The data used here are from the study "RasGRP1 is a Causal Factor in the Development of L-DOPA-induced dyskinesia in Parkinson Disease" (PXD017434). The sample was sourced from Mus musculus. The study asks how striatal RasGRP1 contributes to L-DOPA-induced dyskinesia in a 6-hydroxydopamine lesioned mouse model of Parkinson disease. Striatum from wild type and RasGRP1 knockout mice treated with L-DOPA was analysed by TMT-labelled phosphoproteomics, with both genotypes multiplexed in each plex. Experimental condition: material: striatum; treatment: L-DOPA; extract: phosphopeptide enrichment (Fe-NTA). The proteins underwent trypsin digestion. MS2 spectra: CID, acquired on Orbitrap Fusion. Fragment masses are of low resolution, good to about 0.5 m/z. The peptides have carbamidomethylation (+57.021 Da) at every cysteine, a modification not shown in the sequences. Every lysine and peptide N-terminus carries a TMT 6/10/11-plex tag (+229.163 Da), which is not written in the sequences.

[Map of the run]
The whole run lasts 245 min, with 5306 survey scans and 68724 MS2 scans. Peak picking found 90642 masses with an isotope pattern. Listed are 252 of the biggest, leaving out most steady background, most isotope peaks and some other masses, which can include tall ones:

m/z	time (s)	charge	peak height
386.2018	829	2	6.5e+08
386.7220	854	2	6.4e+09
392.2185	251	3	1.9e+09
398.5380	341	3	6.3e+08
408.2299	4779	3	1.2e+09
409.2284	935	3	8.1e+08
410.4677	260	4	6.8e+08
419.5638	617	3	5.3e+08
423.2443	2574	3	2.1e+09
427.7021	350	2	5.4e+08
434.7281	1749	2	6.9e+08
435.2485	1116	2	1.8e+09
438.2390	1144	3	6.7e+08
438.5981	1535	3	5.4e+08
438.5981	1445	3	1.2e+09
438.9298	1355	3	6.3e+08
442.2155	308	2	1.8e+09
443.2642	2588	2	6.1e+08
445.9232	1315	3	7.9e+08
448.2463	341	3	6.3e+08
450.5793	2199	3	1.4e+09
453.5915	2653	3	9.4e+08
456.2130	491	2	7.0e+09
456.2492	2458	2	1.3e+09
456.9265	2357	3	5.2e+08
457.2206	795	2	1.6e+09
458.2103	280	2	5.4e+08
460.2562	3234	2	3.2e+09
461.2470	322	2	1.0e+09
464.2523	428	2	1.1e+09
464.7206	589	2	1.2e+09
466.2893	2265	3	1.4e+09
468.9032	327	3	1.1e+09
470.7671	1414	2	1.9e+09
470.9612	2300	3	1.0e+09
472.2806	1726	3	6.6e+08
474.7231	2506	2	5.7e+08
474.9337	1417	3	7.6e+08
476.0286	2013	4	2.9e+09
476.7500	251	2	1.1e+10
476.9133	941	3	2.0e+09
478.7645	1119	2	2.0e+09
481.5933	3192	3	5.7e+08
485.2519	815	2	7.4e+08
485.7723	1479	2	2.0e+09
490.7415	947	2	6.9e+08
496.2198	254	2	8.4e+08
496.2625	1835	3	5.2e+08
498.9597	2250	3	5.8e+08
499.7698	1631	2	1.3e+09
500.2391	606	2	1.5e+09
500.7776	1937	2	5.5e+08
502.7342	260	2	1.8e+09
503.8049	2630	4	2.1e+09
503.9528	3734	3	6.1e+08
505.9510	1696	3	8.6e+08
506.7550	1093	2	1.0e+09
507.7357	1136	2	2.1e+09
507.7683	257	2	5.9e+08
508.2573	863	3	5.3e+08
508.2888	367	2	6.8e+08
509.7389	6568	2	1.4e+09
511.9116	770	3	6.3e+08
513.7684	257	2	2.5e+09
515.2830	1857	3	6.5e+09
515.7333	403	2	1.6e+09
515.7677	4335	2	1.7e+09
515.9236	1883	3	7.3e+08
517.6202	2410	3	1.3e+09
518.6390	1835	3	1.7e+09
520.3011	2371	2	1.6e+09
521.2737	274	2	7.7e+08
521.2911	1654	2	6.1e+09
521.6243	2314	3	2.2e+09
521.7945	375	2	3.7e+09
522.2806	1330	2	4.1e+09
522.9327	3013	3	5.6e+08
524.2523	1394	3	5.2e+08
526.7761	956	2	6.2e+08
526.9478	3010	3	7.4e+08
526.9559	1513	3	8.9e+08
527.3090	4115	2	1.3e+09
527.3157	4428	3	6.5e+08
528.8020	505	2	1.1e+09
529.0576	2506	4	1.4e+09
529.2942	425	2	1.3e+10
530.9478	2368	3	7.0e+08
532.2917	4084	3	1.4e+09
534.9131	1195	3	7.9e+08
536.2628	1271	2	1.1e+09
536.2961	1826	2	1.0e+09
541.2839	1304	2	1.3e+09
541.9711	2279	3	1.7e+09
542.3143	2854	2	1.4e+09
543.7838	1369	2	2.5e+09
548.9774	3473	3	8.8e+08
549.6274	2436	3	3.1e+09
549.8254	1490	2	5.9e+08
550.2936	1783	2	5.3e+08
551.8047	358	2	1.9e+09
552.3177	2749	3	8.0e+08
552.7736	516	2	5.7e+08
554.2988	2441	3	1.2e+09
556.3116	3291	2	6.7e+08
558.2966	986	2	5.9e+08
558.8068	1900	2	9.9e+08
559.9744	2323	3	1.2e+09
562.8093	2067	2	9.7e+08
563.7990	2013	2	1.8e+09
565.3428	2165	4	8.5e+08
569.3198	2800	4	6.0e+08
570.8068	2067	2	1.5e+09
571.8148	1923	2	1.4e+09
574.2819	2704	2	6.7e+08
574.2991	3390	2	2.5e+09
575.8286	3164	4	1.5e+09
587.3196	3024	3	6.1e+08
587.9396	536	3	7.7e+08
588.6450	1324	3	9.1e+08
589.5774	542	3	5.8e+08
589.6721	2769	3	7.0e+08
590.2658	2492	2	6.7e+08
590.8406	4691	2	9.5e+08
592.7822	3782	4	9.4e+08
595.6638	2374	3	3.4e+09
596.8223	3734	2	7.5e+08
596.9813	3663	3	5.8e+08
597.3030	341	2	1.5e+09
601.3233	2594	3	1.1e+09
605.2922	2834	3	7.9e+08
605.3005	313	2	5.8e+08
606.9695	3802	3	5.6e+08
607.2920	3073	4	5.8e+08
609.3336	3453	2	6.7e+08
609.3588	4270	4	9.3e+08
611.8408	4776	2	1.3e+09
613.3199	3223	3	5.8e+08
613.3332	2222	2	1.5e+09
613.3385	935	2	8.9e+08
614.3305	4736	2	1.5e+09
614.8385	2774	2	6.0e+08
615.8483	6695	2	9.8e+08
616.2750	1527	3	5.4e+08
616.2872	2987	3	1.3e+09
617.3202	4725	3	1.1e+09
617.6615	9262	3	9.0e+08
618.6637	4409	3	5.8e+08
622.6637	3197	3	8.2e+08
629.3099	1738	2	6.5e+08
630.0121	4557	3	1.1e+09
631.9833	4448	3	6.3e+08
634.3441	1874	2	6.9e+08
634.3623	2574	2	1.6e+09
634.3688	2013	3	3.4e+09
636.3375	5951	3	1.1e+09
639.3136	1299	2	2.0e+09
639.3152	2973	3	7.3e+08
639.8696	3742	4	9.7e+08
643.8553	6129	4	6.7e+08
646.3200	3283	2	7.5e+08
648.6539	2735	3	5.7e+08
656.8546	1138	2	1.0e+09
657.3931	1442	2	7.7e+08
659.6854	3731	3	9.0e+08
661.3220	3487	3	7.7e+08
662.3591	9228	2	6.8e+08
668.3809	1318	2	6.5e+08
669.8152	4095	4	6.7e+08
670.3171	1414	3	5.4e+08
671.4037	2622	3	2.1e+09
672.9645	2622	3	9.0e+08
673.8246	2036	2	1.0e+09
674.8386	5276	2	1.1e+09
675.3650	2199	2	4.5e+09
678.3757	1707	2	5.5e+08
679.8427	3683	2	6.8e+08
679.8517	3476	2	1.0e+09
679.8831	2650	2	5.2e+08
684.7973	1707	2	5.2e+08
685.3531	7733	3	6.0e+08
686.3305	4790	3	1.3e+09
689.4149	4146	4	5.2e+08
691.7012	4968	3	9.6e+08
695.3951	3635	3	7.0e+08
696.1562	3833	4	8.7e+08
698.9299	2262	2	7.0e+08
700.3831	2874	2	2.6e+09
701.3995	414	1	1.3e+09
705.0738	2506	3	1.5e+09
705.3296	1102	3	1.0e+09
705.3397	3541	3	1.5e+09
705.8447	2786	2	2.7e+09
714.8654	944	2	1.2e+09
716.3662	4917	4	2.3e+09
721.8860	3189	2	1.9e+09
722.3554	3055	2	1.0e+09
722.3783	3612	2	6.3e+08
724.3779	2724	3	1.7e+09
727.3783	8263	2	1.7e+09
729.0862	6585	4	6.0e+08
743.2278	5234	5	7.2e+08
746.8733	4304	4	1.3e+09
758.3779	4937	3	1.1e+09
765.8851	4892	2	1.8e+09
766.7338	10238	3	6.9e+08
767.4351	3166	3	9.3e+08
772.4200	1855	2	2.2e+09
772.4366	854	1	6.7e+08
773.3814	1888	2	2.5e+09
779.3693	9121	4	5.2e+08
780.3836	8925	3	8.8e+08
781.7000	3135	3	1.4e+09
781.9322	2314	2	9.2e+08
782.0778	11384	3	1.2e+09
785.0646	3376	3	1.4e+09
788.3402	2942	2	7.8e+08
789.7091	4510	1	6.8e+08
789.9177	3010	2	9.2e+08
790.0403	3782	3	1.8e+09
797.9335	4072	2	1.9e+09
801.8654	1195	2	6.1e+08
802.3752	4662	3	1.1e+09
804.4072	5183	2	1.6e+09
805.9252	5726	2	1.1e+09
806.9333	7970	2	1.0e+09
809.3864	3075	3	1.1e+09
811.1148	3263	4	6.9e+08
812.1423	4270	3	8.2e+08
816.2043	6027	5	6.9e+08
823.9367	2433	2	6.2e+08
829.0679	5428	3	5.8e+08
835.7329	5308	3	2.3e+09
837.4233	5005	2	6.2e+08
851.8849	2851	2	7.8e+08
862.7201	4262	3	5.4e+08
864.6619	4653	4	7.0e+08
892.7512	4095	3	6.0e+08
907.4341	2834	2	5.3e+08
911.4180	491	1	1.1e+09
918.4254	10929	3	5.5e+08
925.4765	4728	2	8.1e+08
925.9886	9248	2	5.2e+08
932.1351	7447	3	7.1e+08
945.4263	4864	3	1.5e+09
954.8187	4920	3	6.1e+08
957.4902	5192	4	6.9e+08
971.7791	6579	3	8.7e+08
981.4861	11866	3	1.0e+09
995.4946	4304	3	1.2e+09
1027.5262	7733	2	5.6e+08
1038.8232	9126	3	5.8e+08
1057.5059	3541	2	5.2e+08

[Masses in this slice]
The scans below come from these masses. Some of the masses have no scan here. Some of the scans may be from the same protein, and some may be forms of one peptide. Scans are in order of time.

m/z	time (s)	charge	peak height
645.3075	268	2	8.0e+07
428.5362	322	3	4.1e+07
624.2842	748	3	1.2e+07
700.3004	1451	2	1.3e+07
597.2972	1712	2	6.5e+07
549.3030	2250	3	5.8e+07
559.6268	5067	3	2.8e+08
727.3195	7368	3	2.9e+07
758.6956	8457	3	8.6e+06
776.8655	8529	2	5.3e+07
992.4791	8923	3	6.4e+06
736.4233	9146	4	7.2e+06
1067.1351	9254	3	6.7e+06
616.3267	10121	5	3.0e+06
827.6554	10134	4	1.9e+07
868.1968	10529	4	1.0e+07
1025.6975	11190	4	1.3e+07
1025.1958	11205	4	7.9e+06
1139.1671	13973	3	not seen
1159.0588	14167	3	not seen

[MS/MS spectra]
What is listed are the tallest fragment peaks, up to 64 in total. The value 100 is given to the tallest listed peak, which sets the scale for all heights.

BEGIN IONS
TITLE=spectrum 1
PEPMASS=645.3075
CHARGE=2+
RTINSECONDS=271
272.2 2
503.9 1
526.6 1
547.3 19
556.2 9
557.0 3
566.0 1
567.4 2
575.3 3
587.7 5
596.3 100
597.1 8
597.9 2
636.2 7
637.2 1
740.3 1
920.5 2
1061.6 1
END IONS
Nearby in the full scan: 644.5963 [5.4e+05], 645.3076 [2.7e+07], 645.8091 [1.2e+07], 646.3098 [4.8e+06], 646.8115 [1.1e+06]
Candidate sequences:
1. RGS[+79.9663]ART[+79.9663]PR, probability 60%
Annotation: y2+ +PR (272.2) | b6-H3PO4+ (920.5) | precursor-H3PO4++ (596.3) | precursor-H2O++ (636.2)

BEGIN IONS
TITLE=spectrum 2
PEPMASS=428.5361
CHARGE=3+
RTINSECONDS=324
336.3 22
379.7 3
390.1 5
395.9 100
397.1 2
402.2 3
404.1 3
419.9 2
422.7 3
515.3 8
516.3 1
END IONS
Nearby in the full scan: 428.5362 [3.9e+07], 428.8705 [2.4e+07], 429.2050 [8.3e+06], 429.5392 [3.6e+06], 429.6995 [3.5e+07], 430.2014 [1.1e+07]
Candidate sequences:
1. SES[+79.9663]PNRER, probability 50%
2. S[+79.9663]ESPNRER, probability 40%
The peaks do not settle the modification site.
Annotation for the leading candidate: y5++ (336.3) | b3-H3PO4+ (515.3) | precursor-H3PO4+++ (395.9) | precursor-H2O+++ (422.7) | b3-H3PO4+ isotope (516.3)

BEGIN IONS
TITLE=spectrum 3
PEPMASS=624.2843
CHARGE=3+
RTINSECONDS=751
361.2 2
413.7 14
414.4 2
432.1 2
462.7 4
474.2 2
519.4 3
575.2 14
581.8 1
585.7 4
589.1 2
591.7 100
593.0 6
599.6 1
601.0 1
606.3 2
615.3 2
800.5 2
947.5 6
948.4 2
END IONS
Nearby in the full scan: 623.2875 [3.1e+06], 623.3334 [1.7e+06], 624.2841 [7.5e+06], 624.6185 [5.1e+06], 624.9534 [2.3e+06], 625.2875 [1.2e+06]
Candidate sequences:
1. GAYSSHDPQGS[+79.9663]RGSR, probability 45%
2. GAYSSHDPQGSRGS[+79.9663]R, probability 45%
The peaks do not settle the modification site.
Annotation for the leading candidate: y8++ (462.7) | b7+ (947.5) | b7++ (474.2) | b10++ +PQG (615.3) | y8-H3PO4++ (413.7) | precursor-H3PO4+++ (591.7) | b7+ isotope (948.4)

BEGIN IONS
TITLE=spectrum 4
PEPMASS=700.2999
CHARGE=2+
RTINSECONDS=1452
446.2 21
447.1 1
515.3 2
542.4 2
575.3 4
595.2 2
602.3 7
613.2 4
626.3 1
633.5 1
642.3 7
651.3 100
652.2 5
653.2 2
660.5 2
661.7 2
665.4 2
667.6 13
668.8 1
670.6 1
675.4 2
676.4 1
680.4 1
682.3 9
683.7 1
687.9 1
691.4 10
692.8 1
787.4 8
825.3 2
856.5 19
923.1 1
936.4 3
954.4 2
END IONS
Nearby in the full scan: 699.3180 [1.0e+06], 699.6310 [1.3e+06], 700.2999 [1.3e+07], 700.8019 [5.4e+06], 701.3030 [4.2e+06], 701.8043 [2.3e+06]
Candidate sequences:
1. TDEPDS[+79.9663]PSSR, probability 55%
2. TDEPDSPSS[+79.9663]R, probability 20%
3. TDEPDSPS[+79.9663]SR, probability 15%
The peaks do not settle the modification site.
Annotation for the leading candidate: y5+ (613.2) | b3+ +TDE (575.3) | b5+ +PD (787.4) | y5-H3PO4+ (515.3) | y4+ or b2+ (446.2) | b6-H3PO4+ or y8-H3PO4+ (856.5) | precursor-H3PO4++ (651.3) | precursor-H2O++ (691.4)

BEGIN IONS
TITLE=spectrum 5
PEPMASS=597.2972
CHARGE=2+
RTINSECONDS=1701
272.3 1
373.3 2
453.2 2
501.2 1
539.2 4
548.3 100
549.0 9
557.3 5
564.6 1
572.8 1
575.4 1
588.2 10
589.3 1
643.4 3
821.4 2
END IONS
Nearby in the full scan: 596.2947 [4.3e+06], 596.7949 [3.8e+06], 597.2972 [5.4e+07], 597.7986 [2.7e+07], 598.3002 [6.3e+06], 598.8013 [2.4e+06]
Candidate sequences:
1. PGS[+79.9663]AAQTPR, probability 90%
Annotation: y2+ +PR (272.3) | y3+ +T (373.3) | y6+ +AAQ (643.4) | precursor-H3PO4++ (548.3) | precursor-H2O++ (588.2)

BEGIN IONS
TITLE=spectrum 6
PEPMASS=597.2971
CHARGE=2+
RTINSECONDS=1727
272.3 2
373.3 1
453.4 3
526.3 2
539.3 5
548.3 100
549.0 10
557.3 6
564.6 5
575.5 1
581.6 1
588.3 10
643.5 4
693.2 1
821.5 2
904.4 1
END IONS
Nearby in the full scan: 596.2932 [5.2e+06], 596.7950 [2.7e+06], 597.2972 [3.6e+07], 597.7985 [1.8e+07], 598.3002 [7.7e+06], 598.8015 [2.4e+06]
Same precursor as scan 5 and at about the same time. Recurring here: scan 5's y2+, y3+ and y6+.
Candidate sequences:
1. PGS[+79.9663]AAQTPR, probability 80%
Annotation: y2+ +PR (272.3) | y3+ +T (373.3) | y6+ +AAQ (643.5) | b6+ (821.5) | b3-H3PO4+ (453.4) | precursor-H3PO4++ (548.3) | precursor-H2O++ (588.3)

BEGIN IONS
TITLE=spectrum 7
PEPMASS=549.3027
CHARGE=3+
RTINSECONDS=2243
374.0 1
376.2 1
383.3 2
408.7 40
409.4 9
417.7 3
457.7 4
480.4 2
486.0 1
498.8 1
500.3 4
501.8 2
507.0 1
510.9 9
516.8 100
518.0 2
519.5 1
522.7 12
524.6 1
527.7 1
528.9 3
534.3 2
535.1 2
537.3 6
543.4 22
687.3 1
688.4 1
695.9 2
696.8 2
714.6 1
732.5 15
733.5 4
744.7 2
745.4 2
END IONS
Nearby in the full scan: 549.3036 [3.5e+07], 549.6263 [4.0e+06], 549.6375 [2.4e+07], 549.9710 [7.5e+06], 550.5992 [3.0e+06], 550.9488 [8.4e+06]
Candidate sequences:
1. GVASRSGAAGLGGGGSR, probability 35%
Annotation: b10++ (522.7)

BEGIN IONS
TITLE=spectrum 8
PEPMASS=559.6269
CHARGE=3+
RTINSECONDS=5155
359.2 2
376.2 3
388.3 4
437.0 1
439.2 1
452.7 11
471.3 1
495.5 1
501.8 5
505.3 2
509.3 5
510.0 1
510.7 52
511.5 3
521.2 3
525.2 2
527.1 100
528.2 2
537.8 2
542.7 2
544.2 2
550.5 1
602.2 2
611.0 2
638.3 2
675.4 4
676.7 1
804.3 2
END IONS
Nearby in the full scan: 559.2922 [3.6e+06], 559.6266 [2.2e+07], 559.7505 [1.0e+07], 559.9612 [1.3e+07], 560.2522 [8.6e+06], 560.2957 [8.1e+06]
Candidate sequences: no peptide assigned

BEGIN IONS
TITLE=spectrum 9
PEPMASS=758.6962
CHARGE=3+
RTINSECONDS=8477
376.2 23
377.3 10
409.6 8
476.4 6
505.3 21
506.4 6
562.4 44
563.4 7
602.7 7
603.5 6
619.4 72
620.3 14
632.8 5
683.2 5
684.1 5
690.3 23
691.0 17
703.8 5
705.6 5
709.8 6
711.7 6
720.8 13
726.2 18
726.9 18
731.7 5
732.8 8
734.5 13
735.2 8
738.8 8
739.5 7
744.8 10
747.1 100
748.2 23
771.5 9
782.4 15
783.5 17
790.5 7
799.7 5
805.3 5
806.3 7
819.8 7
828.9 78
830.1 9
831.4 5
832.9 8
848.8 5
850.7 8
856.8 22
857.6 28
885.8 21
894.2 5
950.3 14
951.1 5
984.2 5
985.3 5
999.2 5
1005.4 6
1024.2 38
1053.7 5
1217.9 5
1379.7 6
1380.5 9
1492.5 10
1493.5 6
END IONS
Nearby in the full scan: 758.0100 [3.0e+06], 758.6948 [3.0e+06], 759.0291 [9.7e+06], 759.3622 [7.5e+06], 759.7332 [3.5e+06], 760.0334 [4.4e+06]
Candidate sequences:
1. IQNTGDY[+79.9663]YDLYGGEK, probability 55%
2. IQNTGDYY[+79.9663]DLYGGEK, probability 25%
3. IQNT[+79.9663]GDYYDLYGGEK, probability 15%
The peaks do not settle the modification site.
Annotation for the leading candidate: y1+ +K (376.2) | y2+ +E (505.3) | y3+ +G (562.4) | y4+ +G (619.4) | y5+ +Y (782.4) | b8++ (632.8) | b9+ +D (1379.7) | b9++ (690.3) | b10+ +L (1492.5) | b10++ (747.1) | b12++ +YG (856.8) | b13++ +G (885.8) | b14++ +E (950.3) | y2+ isotope (506.4) | y3+ isotope (563.4) | y4+ isotope (620.3) | b10+ isotope (1493.5)

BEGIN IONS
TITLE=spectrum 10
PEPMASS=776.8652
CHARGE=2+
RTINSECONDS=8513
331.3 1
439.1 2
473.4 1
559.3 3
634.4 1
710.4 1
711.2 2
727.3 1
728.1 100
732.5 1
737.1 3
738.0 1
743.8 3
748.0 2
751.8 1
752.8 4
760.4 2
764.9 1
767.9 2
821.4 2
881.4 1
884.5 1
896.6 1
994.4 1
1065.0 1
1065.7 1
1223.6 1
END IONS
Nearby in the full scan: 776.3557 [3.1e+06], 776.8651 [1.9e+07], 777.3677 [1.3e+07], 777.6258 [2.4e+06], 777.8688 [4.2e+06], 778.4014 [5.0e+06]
Candidate sequences:
1. TIDFDAYS[+79.9663]VGR, probability 90%
Annotation: b3+ +TID (559.3) | b5+ +FD (821.4) | y6-H3PO4+ (634.4) | b9-H3PO4+ (1223.6) | precursor-H3PO4++ (728.1) | precursor-H2O++ (767.9)

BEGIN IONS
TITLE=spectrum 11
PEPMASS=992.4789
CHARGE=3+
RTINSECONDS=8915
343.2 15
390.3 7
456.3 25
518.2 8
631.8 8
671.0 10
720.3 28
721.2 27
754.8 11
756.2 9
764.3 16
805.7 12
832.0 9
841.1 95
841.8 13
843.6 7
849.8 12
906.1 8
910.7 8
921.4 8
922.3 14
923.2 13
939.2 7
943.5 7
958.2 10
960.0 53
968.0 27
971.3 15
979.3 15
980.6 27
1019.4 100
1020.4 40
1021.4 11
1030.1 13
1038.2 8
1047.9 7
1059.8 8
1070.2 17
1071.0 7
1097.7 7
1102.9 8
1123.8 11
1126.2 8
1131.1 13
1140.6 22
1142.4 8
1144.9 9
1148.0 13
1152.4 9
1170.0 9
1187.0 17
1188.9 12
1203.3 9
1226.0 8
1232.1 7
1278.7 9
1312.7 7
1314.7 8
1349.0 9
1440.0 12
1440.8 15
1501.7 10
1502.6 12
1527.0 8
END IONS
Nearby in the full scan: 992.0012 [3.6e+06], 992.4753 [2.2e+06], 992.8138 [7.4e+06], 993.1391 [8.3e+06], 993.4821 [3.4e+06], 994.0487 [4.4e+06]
Candidate sequences:
1. LLPSSGPCVAEVSTAEEPSPPST[+79.9663]PTR, probability 50%
2. LLPSSGPCVAEVSTAEEPSPPS[+79.9663]TPTR, probability 20%
3. LLPSSGPCVAEVSTAEEPSPPSTPT[+79.9663]R, probability 15%
The peaks do not settle the modification site.
Annotation for the leading candidate: y8+ (922.3) | y9+ +P (1019.4) | y18++ (968.0) | b1+ +L (343.2) | b2+ +L (456.3) | b9+ (1140.6) | b13++ (764.3) | b15++ +TA (849.8) | b17++ +EE (979.3) | y9-H3PO4+ (921.4) | b15-H2O++ (841.1) | a11+ (1312.7) | precursor-H3PO4+++ (960.0) | y9+ isotope (1020.4)

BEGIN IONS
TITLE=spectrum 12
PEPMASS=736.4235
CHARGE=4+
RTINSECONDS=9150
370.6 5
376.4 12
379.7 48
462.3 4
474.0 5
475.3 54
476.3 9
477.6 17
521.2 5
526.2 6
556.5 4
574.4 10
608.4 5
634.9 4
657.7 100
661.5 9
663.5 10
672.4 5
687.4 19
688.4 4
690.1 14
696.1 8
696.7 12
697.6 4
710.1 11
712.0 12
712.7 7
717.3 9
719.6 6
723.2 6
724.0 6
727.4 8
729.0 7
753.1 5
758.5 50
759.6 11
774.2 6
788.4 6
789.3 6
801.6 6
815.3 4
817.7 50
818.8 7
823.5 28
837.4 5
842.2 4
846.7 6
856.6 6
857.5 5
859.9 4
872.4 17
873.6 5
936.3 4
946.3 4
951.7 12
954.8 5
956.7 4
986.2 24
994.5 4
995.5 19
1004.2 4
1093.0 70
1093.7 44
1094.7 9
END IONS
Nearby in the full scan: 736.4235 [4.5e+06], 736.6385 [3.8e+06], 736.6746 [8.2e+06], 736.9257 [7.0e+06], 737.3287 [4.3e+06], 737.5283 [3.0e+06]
Candidate sequences:
1. QQS[+79.9663]FGVKPPPSPLSPVPSVVK, probability 75%
2. QQSFGVKPPPS[+79.9663]PLSPVPSVVK, probability 20%
The peaks do not settle the modification site.
Annotation for the leading candidate: y1+ +K (376.4) | y2+ +V (475.3) | y3+ +V (574.4) | y4+ +S (661.5) | y5+ +P (758.5) | y5++ (379.7) | b7++ (657.7) | b13++ (951.7) | b14++ +S (995.5) | b16++ +PV (1093.0) | b7-H3PO4++ (608.4) | b14-H3PO4++ (946.3) | b14-H2O++ (986.2) | precursor-H3PO4++++ (712.0) | y2+ isotope (476.3) | y5+ isotope (759.6)

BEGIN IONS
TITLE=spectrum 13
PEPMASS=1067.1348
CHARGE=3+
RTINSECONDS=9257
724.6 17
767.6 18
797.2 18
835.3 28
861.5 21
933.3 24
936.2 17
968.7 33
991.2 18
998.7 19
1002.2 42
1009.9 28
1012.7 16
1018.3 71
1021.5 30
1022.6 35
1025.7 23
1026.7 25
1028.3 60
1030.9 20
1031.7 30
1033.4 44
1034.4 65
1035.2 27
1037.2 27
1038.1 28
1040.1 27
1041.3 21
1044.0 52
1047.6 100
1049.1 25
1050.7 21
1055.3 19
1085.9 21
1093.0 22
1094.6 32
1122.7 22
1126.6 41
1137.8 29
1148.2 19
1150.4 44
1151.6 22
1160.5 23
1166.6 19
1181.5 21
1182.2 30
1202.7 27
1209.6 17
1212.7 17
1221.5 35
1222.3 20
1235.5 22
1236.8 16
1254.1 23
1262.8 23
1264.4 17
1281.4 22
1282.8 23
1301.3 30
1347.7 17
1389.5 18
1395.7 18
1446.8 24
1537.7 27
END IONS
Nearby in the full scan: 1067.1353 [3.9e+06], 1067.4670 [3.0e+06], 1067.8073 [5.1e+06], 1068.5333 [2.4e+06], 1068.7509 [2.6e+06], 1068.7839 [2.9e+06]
Candidate sequences:
1. DVAGPQS[+79.9663]ESDLEESGPAAEWSGDGSGSLR, probability 50%
2. DVAGPQSES[+79.9663]DLEESGPAAEWSGDGSGSLR, probability 30%
3. DVAGPQSESDLEES[+79.9663]GPAAEWSGDGSGSLR, probability 10%
The peaks do not settle the modification site.
Annotation for the leading candidate: y9+ (835.3) | y10+ +W (1021.5) | y11+ +E (1150.4) | y12+ +A (1221.5) | y14+ +PA (1389.5) | y15+ +G (1446.8) | y16++ +S (767.6) | b6+ (797.2) | b12+ (1537.7) | b18++ (1025.7) | precursor-H3PO4+++ (1034.4) | y11+ isotope (1151.6) | y12+ isotope (1222.3)

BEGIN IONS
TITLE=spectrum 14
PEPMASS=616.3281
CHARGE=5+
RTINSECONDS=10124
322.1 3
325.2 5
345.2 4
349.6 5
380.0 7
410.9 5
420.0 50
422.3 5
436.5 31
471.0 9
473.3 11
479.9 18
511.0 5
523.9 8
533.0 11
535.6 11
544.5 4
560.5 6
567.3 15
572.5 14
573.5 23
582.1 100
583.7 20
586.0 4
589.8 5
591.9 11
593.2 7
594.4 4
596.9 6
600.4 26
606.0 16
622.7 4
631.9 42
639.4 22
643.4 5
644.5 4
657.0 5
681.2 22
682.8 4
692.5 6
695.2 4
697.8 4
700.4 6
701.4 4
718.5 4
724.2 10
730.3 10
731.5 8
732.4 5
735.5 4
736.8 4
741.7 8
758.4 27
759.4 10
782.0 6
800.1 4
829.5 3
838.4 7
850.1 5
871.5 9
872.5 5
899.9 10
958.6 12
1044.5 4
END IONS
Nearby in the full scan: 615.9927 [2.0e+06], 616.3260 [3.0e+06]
Candidate sequences:
1. LTQADISEQPAMTTVVPQVPTS[+79.9663]PK via the M+1 peak, probability 75%
2. LTQADISEQPAMTTVVPQVPT[+79.9663]SPK via the M+1 peak, probability 20%
The peaks do not settle the modification site.
Annotation for the leading candidate: y2+ +PK (473.3) | y5+ +PTS[+79.9663] (838.4) | y5++ (420.0) | y12++ (782.0) | b5+ (758.4) | b6+ +I (871.5) | b6++ (436.5) | b7+ +S (958.6) | b7++ (479.9) | y4-NH3+ (724.2) | y8-H3PO4++ (533.0) | y8++ or y9-H3PO4++ (582.1) | b5+ isotope (759.4) | b6+ isotope (872.5)

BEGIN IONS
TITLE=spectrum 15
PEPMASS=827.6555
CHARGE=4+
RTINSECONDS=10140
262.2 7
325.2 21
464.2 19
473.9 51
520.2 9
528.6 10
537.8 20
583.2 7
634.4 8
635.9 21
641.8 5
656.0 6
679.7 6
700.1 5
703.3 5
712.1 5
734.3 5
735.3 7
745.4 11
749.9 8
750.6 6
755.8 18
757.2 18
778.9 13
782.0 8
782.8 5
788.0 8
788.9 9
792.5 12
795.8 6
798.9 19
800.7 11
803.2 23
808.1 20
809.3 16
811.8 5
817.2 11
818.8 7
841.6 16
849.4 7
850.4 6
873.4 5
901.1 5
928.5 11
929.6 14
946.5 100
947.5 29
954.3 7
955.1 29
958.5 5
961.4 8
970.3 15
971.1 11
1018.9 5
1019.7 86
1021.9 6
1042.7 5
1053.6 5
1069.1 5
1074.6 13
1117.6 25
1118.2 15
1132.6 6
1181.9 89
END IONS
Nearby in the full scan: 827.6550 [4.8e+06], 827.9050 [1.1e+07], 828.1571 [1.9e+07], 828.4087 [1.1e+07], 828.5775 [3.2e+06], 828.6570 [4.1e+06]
Candidate sequences:
1. ASS[+79.9663]LNFLNKS[+79.9663]VEEPVQPGGTGLSDSR, probability 50%
2. AS[+79.9663]SLNFLNKS[+79.9663]VEEPVQPGGTGLSDSR, probability 45%
The peaks do not settle the modification site.
Annotation for the leading candidate: y2+ +SR (262.2) | y4+ +SD (464.2) | y6+ +GL (634.4) | y7+ +T (735.3) | y8+ +G (792.5) | y9+ +G (849.4) | y10+ +P (946.5) | y10++ (473.9) | y11+ +Q (1074.6) | y13++ +PV (635.9) | b6+ (929.6) | b7+ +L (1042.7) | b12++ (955.1) | b13++ +E (1019.7) | b15++ +PV (1117.6) | b16++ +Q (1181.9) | y10-H2O+ (928.5) | b16-H3PO4++ (1132.6) | y10+ isotope (947.5)

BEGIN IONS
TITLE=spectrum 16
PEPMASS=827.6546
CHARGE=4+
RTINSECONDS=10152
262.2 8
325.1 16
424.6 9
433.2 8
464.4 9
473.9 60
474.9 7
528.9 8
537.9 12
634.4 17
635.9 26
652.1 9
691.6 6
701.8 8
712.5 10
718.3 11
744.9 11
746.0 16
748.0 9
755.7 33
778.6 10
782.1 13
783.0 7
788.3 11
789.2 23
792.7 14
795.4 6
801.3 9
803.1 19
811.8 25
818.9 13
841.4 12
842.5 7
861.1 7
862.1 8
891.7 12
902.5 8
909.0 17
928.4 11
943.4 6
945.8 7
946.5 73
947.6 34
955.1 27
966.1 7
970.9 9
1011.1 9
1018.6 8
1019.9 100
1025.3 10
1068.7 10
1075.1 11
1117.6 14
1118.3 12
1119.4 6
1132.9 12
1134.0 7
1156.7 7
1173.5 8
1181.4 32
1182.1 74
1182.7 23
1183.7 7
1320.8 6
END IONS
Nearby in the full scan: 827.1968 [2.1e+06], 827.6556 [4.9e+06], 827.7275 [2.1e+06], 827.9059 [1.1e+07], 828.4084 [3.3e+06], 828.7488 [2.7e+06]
Candidate sequences:
1. ASS[+79.9663]LNFLNKS[+79.9663]VEEPVQPGGTGLSDSR, probability 40%
2. AS[+79.9663]SLNFLNKS[+79.9663]VEEPVQPGGTGLSDSR, probability 35%
3. AS[+79.9663]S[+79.9663]LNFLNKSVEEPVQPGGTGLSDSR, probability 20%
The peaks do not settle the modification site.
Annotation for the leading candidate: y2+ +SR (262.2) | y4+ +SD (464.4) | y6+ +GL (634.4) | y10+ (946.5) | y10++ (473.9) | y11++ +Q (537.9) | y12+ +V (1173.5) | y13++ +P (635.9) | y22++ (1320.8) | b12++ (955.1) | b13++ +E (1019.9) | b15++ +PV (1117.6) | y10-H2O+ (928.4) | b16-H3PO4++ (1132.9) | y18+++ or y7-NH3+ (718.3) | b13-H3PO4++ or y25-H3PO4+++ (970.9) | b17-H3PO4++ or b16++ (1181.4) | y10+ isotope (947.6)

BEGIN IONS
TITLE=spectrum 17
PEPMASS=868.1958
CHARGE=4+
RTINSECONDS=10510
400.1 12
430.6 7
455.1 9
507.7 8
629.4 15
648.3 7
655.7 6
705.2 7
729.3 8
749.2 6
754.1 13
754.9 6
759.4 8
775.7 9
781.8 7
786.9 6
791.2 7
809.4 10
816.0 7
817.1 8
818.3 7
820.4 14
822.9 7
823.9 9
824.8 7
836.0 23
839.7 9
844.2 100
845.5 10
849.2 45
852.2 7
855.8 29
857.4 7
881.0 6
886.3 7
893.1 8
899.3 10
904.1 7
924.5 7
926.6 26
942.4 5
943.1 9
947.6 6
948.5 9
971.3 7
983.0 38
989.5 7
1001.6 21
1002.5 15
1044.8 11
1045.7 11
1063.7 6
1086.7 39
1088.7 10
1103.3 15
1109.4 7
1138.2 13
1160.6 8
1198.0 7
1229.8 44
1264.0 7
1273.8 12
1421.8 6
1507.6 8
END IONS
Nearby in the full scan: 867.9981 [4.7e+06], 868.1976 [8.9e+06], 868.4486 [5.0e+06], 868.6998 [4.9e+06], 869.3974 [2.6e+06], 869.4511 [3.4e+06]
Candidate sequences: none found

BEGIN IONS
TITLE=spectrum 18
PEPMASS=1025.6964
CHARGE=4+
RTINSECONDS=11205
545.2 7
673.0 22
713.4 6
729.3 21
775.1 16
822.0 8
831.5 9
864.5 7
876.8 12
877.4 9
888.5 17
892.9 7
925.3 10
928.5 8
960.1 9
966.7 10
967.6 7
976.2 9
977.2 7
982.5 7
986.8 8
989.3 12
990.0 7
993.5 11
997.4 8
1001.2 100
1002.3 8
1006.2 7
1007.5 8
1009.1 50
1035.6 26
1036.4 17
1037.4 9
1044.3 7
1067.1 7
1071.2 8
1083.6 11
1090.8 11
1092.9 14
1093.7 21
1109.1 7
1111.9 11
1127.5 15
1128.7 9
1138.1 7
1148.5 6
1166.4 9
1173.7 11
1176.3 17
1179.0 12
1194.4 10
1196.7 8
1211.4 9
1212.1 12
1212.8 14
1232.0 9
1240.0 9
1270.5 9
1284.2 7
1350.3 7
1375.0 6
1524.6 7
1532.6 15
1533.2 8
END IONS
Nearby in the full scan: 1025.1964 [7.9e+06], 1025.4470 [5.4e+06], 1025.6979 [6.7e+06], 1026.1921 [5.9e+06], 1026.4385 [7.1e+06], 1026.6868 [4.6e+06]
Candidate sequences:
1. DSLDDLFPNEDEQS[+79.9663]PAPS[+79.9663]PGGGDVAAQHGGYEIPAR via the M+2 peak, probability 40%
2. DSLDDLFPNEDEQS[+79.9663]PAPS[+79.9663]PGGGDVAAQ[+0.9840]HGGYEIPAR via the M+1 peak, probability 35%
3. DSLDDLFPN[+0.9840]EDEQS[+79.9663]PAPS[+79.9663]PGGGDVAAQHGGYEIPAR via the M+1 peak, probability 10%
Either deamidation, or the instrument picked a heavier isotope.
Annotation for the leading candidate: y10+ (1127.5) | y18++ (876.8) | y19++ +S[+79.9663] (960.1) | y22++ +PAP (1092.9) | y23++ +S[+79.9663] (1176.3) | y24++ +Q (1240.0) | y29++ (1532.6) | b3+ +DSL (545.2) | b6+ +DDL (888.5) | b7+ +F (1035.6) | y9-NH3+ (982.5) | y22-H2O++ (1083.6) | b19-H3PO4++ (1173.7) | b21-H2O++ (1270.5) | a7+ (1007.5) | precursor-H3PO4++++ (1001.2) | b7+ isotope (1036.4) | y10+ isotope (1128.7)

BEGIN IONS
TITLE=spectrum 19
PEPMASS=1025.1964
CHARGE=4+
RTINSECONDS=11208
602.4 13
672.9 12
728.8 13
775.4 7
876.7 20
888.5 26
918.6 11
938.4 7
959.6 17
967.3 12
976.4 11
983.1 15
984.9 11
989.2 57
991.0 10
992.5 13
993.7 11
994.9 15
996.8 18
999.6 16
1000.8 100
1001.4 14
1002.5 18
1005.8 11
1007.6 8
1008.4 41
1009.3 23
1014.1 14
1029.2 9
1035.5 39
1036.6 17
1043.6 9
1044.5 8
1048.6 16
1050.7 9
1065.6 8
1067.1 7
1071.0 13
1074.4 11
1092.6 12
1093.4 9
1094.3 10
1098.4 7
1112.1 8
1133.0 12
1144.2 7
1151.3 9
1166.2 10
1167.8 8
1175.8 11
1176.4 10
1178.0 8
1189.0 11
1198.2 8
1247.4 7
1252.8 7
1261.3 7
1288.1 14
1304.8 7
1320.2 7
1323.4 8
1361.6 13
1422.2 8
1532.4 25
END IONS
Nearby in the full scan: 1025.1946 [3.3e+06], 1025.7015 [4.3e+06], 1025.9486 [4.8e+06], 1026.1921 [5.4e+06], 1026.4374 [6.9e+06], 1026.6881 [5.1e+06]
Candidate sequences:
1. DSLDDLFPNEDEQS[+79.9663]PAPS[+79.9663]PGGGDVAAQHGGYEIPAR, probability 90%
Annotation: y9+ (999.6) | y18++ (876.7) | y20++ +PS[+79.9663] (1008.4) | y20+++ (672.9) | y22++ +PA (1092.6) | y23++ +S[+79.9663] (1176.4) | y25++ +EQ (1304.8) | y29++ (1532.4) | y30+++ +F (1071.0) | b5+ (775.4) | b6+ +L (888.5) | b7+ +F (1035.5) | y20-H3PO4++ or y19++ (959.6) | y29-H3PO4+++ or y28+++ (989.2) | precursor-H3PO4++++ (1000.8) | b7+ isotope (1036.6)

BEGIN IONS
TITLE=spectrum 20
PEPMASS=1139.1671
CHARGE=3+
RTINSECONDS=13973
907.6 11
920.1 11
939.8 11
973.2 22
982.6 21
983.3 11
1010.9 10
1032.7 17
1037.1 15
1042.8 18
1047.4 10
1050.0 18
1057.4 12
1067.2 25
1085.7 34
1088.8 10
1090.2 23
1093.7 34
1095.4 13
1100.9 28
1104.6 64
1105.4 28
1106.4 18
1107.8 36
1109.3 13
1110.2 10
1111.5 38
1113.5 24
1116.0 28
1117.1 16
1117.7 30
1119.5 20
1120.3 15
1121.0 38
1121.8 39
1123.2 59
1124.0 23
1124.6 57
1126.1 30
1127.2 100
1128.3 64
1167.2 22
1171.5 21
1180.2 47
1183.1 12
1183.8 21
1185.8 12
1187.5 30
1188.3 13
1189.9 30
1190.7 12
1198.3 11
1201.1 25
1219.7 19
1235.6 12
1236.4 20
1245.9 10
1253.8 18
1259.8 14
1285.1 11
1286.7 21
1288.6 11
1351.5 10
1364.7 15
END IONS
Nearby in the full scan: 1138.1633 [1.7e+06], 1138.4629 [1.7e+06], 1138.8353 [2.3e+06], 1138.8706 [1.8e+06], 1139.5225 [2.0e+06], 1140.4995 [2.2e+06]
Candidate sequences: unassigned

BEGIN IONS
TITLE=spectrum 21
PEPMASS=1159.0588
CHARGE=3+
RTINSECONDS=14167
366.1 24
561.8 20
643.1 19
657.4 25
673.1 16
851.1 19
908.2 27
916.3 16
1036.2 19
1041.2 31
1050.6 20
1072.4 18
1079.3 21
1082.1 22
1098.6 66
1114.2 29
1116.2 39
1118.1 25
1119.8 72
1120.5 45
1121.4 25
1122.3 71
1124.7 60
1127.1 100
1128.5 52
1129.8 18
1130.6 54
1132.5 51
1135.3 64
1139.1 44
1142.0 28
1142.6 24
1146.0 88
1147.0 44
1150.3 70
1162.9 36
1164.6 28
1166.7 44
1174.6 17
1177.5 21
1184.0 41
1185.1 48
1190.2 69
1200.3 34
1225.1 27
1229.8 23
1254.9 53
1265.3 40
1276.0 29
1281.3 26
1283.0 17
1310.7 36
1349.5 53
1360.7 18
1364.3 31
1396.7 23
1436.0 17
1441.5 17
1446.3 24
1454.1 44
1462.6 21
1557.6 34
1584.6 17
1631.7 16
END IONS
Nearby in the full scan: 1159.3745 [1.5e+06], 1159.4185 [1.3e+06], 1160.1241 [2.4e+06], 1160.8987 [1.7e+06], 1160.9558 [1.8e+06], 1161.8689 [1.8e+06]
Candidate sequences: unknown

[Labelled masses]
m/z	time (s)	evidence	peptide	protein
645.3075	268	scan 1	RGS[+79.9663]ART[+79.9663]PR (uncertain)	Crmp1, if the peptide is right
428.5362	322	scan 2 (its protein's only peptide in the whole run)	SES[+79.9663]PNRER (site uncertain)	Cnnm1 (rests on one peptide)
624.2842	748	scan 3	GAYSSHDPQGS[+79.9663]RGSR (site uncertain)	Kcna4
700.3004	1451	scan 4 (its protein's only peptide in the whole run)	TDEPDS[+79.9663]PSSR (site uncertain)	Dixdc1 (rests on one peptide)
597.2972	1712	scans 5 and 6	PGS[+79.9663]AAQTPR	Crmp1
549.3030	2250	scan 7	GVASRSGAAGLGGGGSR (only a guess)	Osbpl10, if the peptide is right
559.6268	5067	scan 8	no label	-
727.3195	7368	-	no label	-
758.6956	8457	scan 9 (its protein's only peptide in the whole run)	IQNTGDY[+79.9663]YDLYGGEK (site uncertain)	Ptpn11 (rests on one peptide)
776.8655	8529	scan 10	TIDFDAYS[+79.9663]VGR	Crmp1
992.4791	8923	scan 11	LLPSSGPCVAEVSTAEEPSPPST[+79.9663]PTR (site uncertain)	Zzef1
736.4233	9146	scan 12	QQS[+79.9663]FGVKPPPSPLSPVPSVVK (site uncertain)	Raph1
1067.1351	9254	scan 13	DVAGPQS[+79.9663]ESDLEESGPAAEWSGDGSGSLR (site uncertain)	Klc2
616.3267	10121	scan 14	LTQADISEQPAMTTVVPQVPTS[+79.9663]PK via the M+1 peak (site uncertain)	Raph1
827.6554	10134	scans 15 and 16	ASS[+79.9663]LNFLNKS[+79.9663]VEEPVQPGGTGLSDSR (site uncertain)	Klc2
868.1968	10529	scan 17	no label	-
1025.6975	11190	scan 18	DSLDDLFPNEDEQS[+79.9663]PAPS[+79.9663]PGGGDVAAQHGGYEIPAR via the M+2 peak (uncertain)	Klc2
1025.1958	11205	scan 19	DSLDDLFPNEDEQS[+79.9663]PAPS[+79.9663]PGGGDVAAQHGGYEIPAR	Klc2
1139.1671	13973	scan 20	no label	-
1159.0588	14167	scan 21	no label	-

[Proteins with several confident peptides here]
- Scans 5 and 10: 2 peptides of Dihydropyrimidinase-related protein 1 (Crmp1, Q6P1J1). These scans cover residues 21-29 and 47-57 of its 686 residues. Scans 1 and 6 may belong here too.
- Scans 12 and 14: 2 peptides of Ras association (RalGDS/AF-6) and pleckstrin homology domains 1 (Raph1, F2Z3U3). These scans cover residues 848-868 and 1148-1171 of its 1266 residues.
- Scans 13, 15, 16, 18 and 19: 3 peptides of Kinesin light chain (Klc2, Q91YS4). These scans cover residues 162-197, 510-538 and 577-602 of its 619 residues.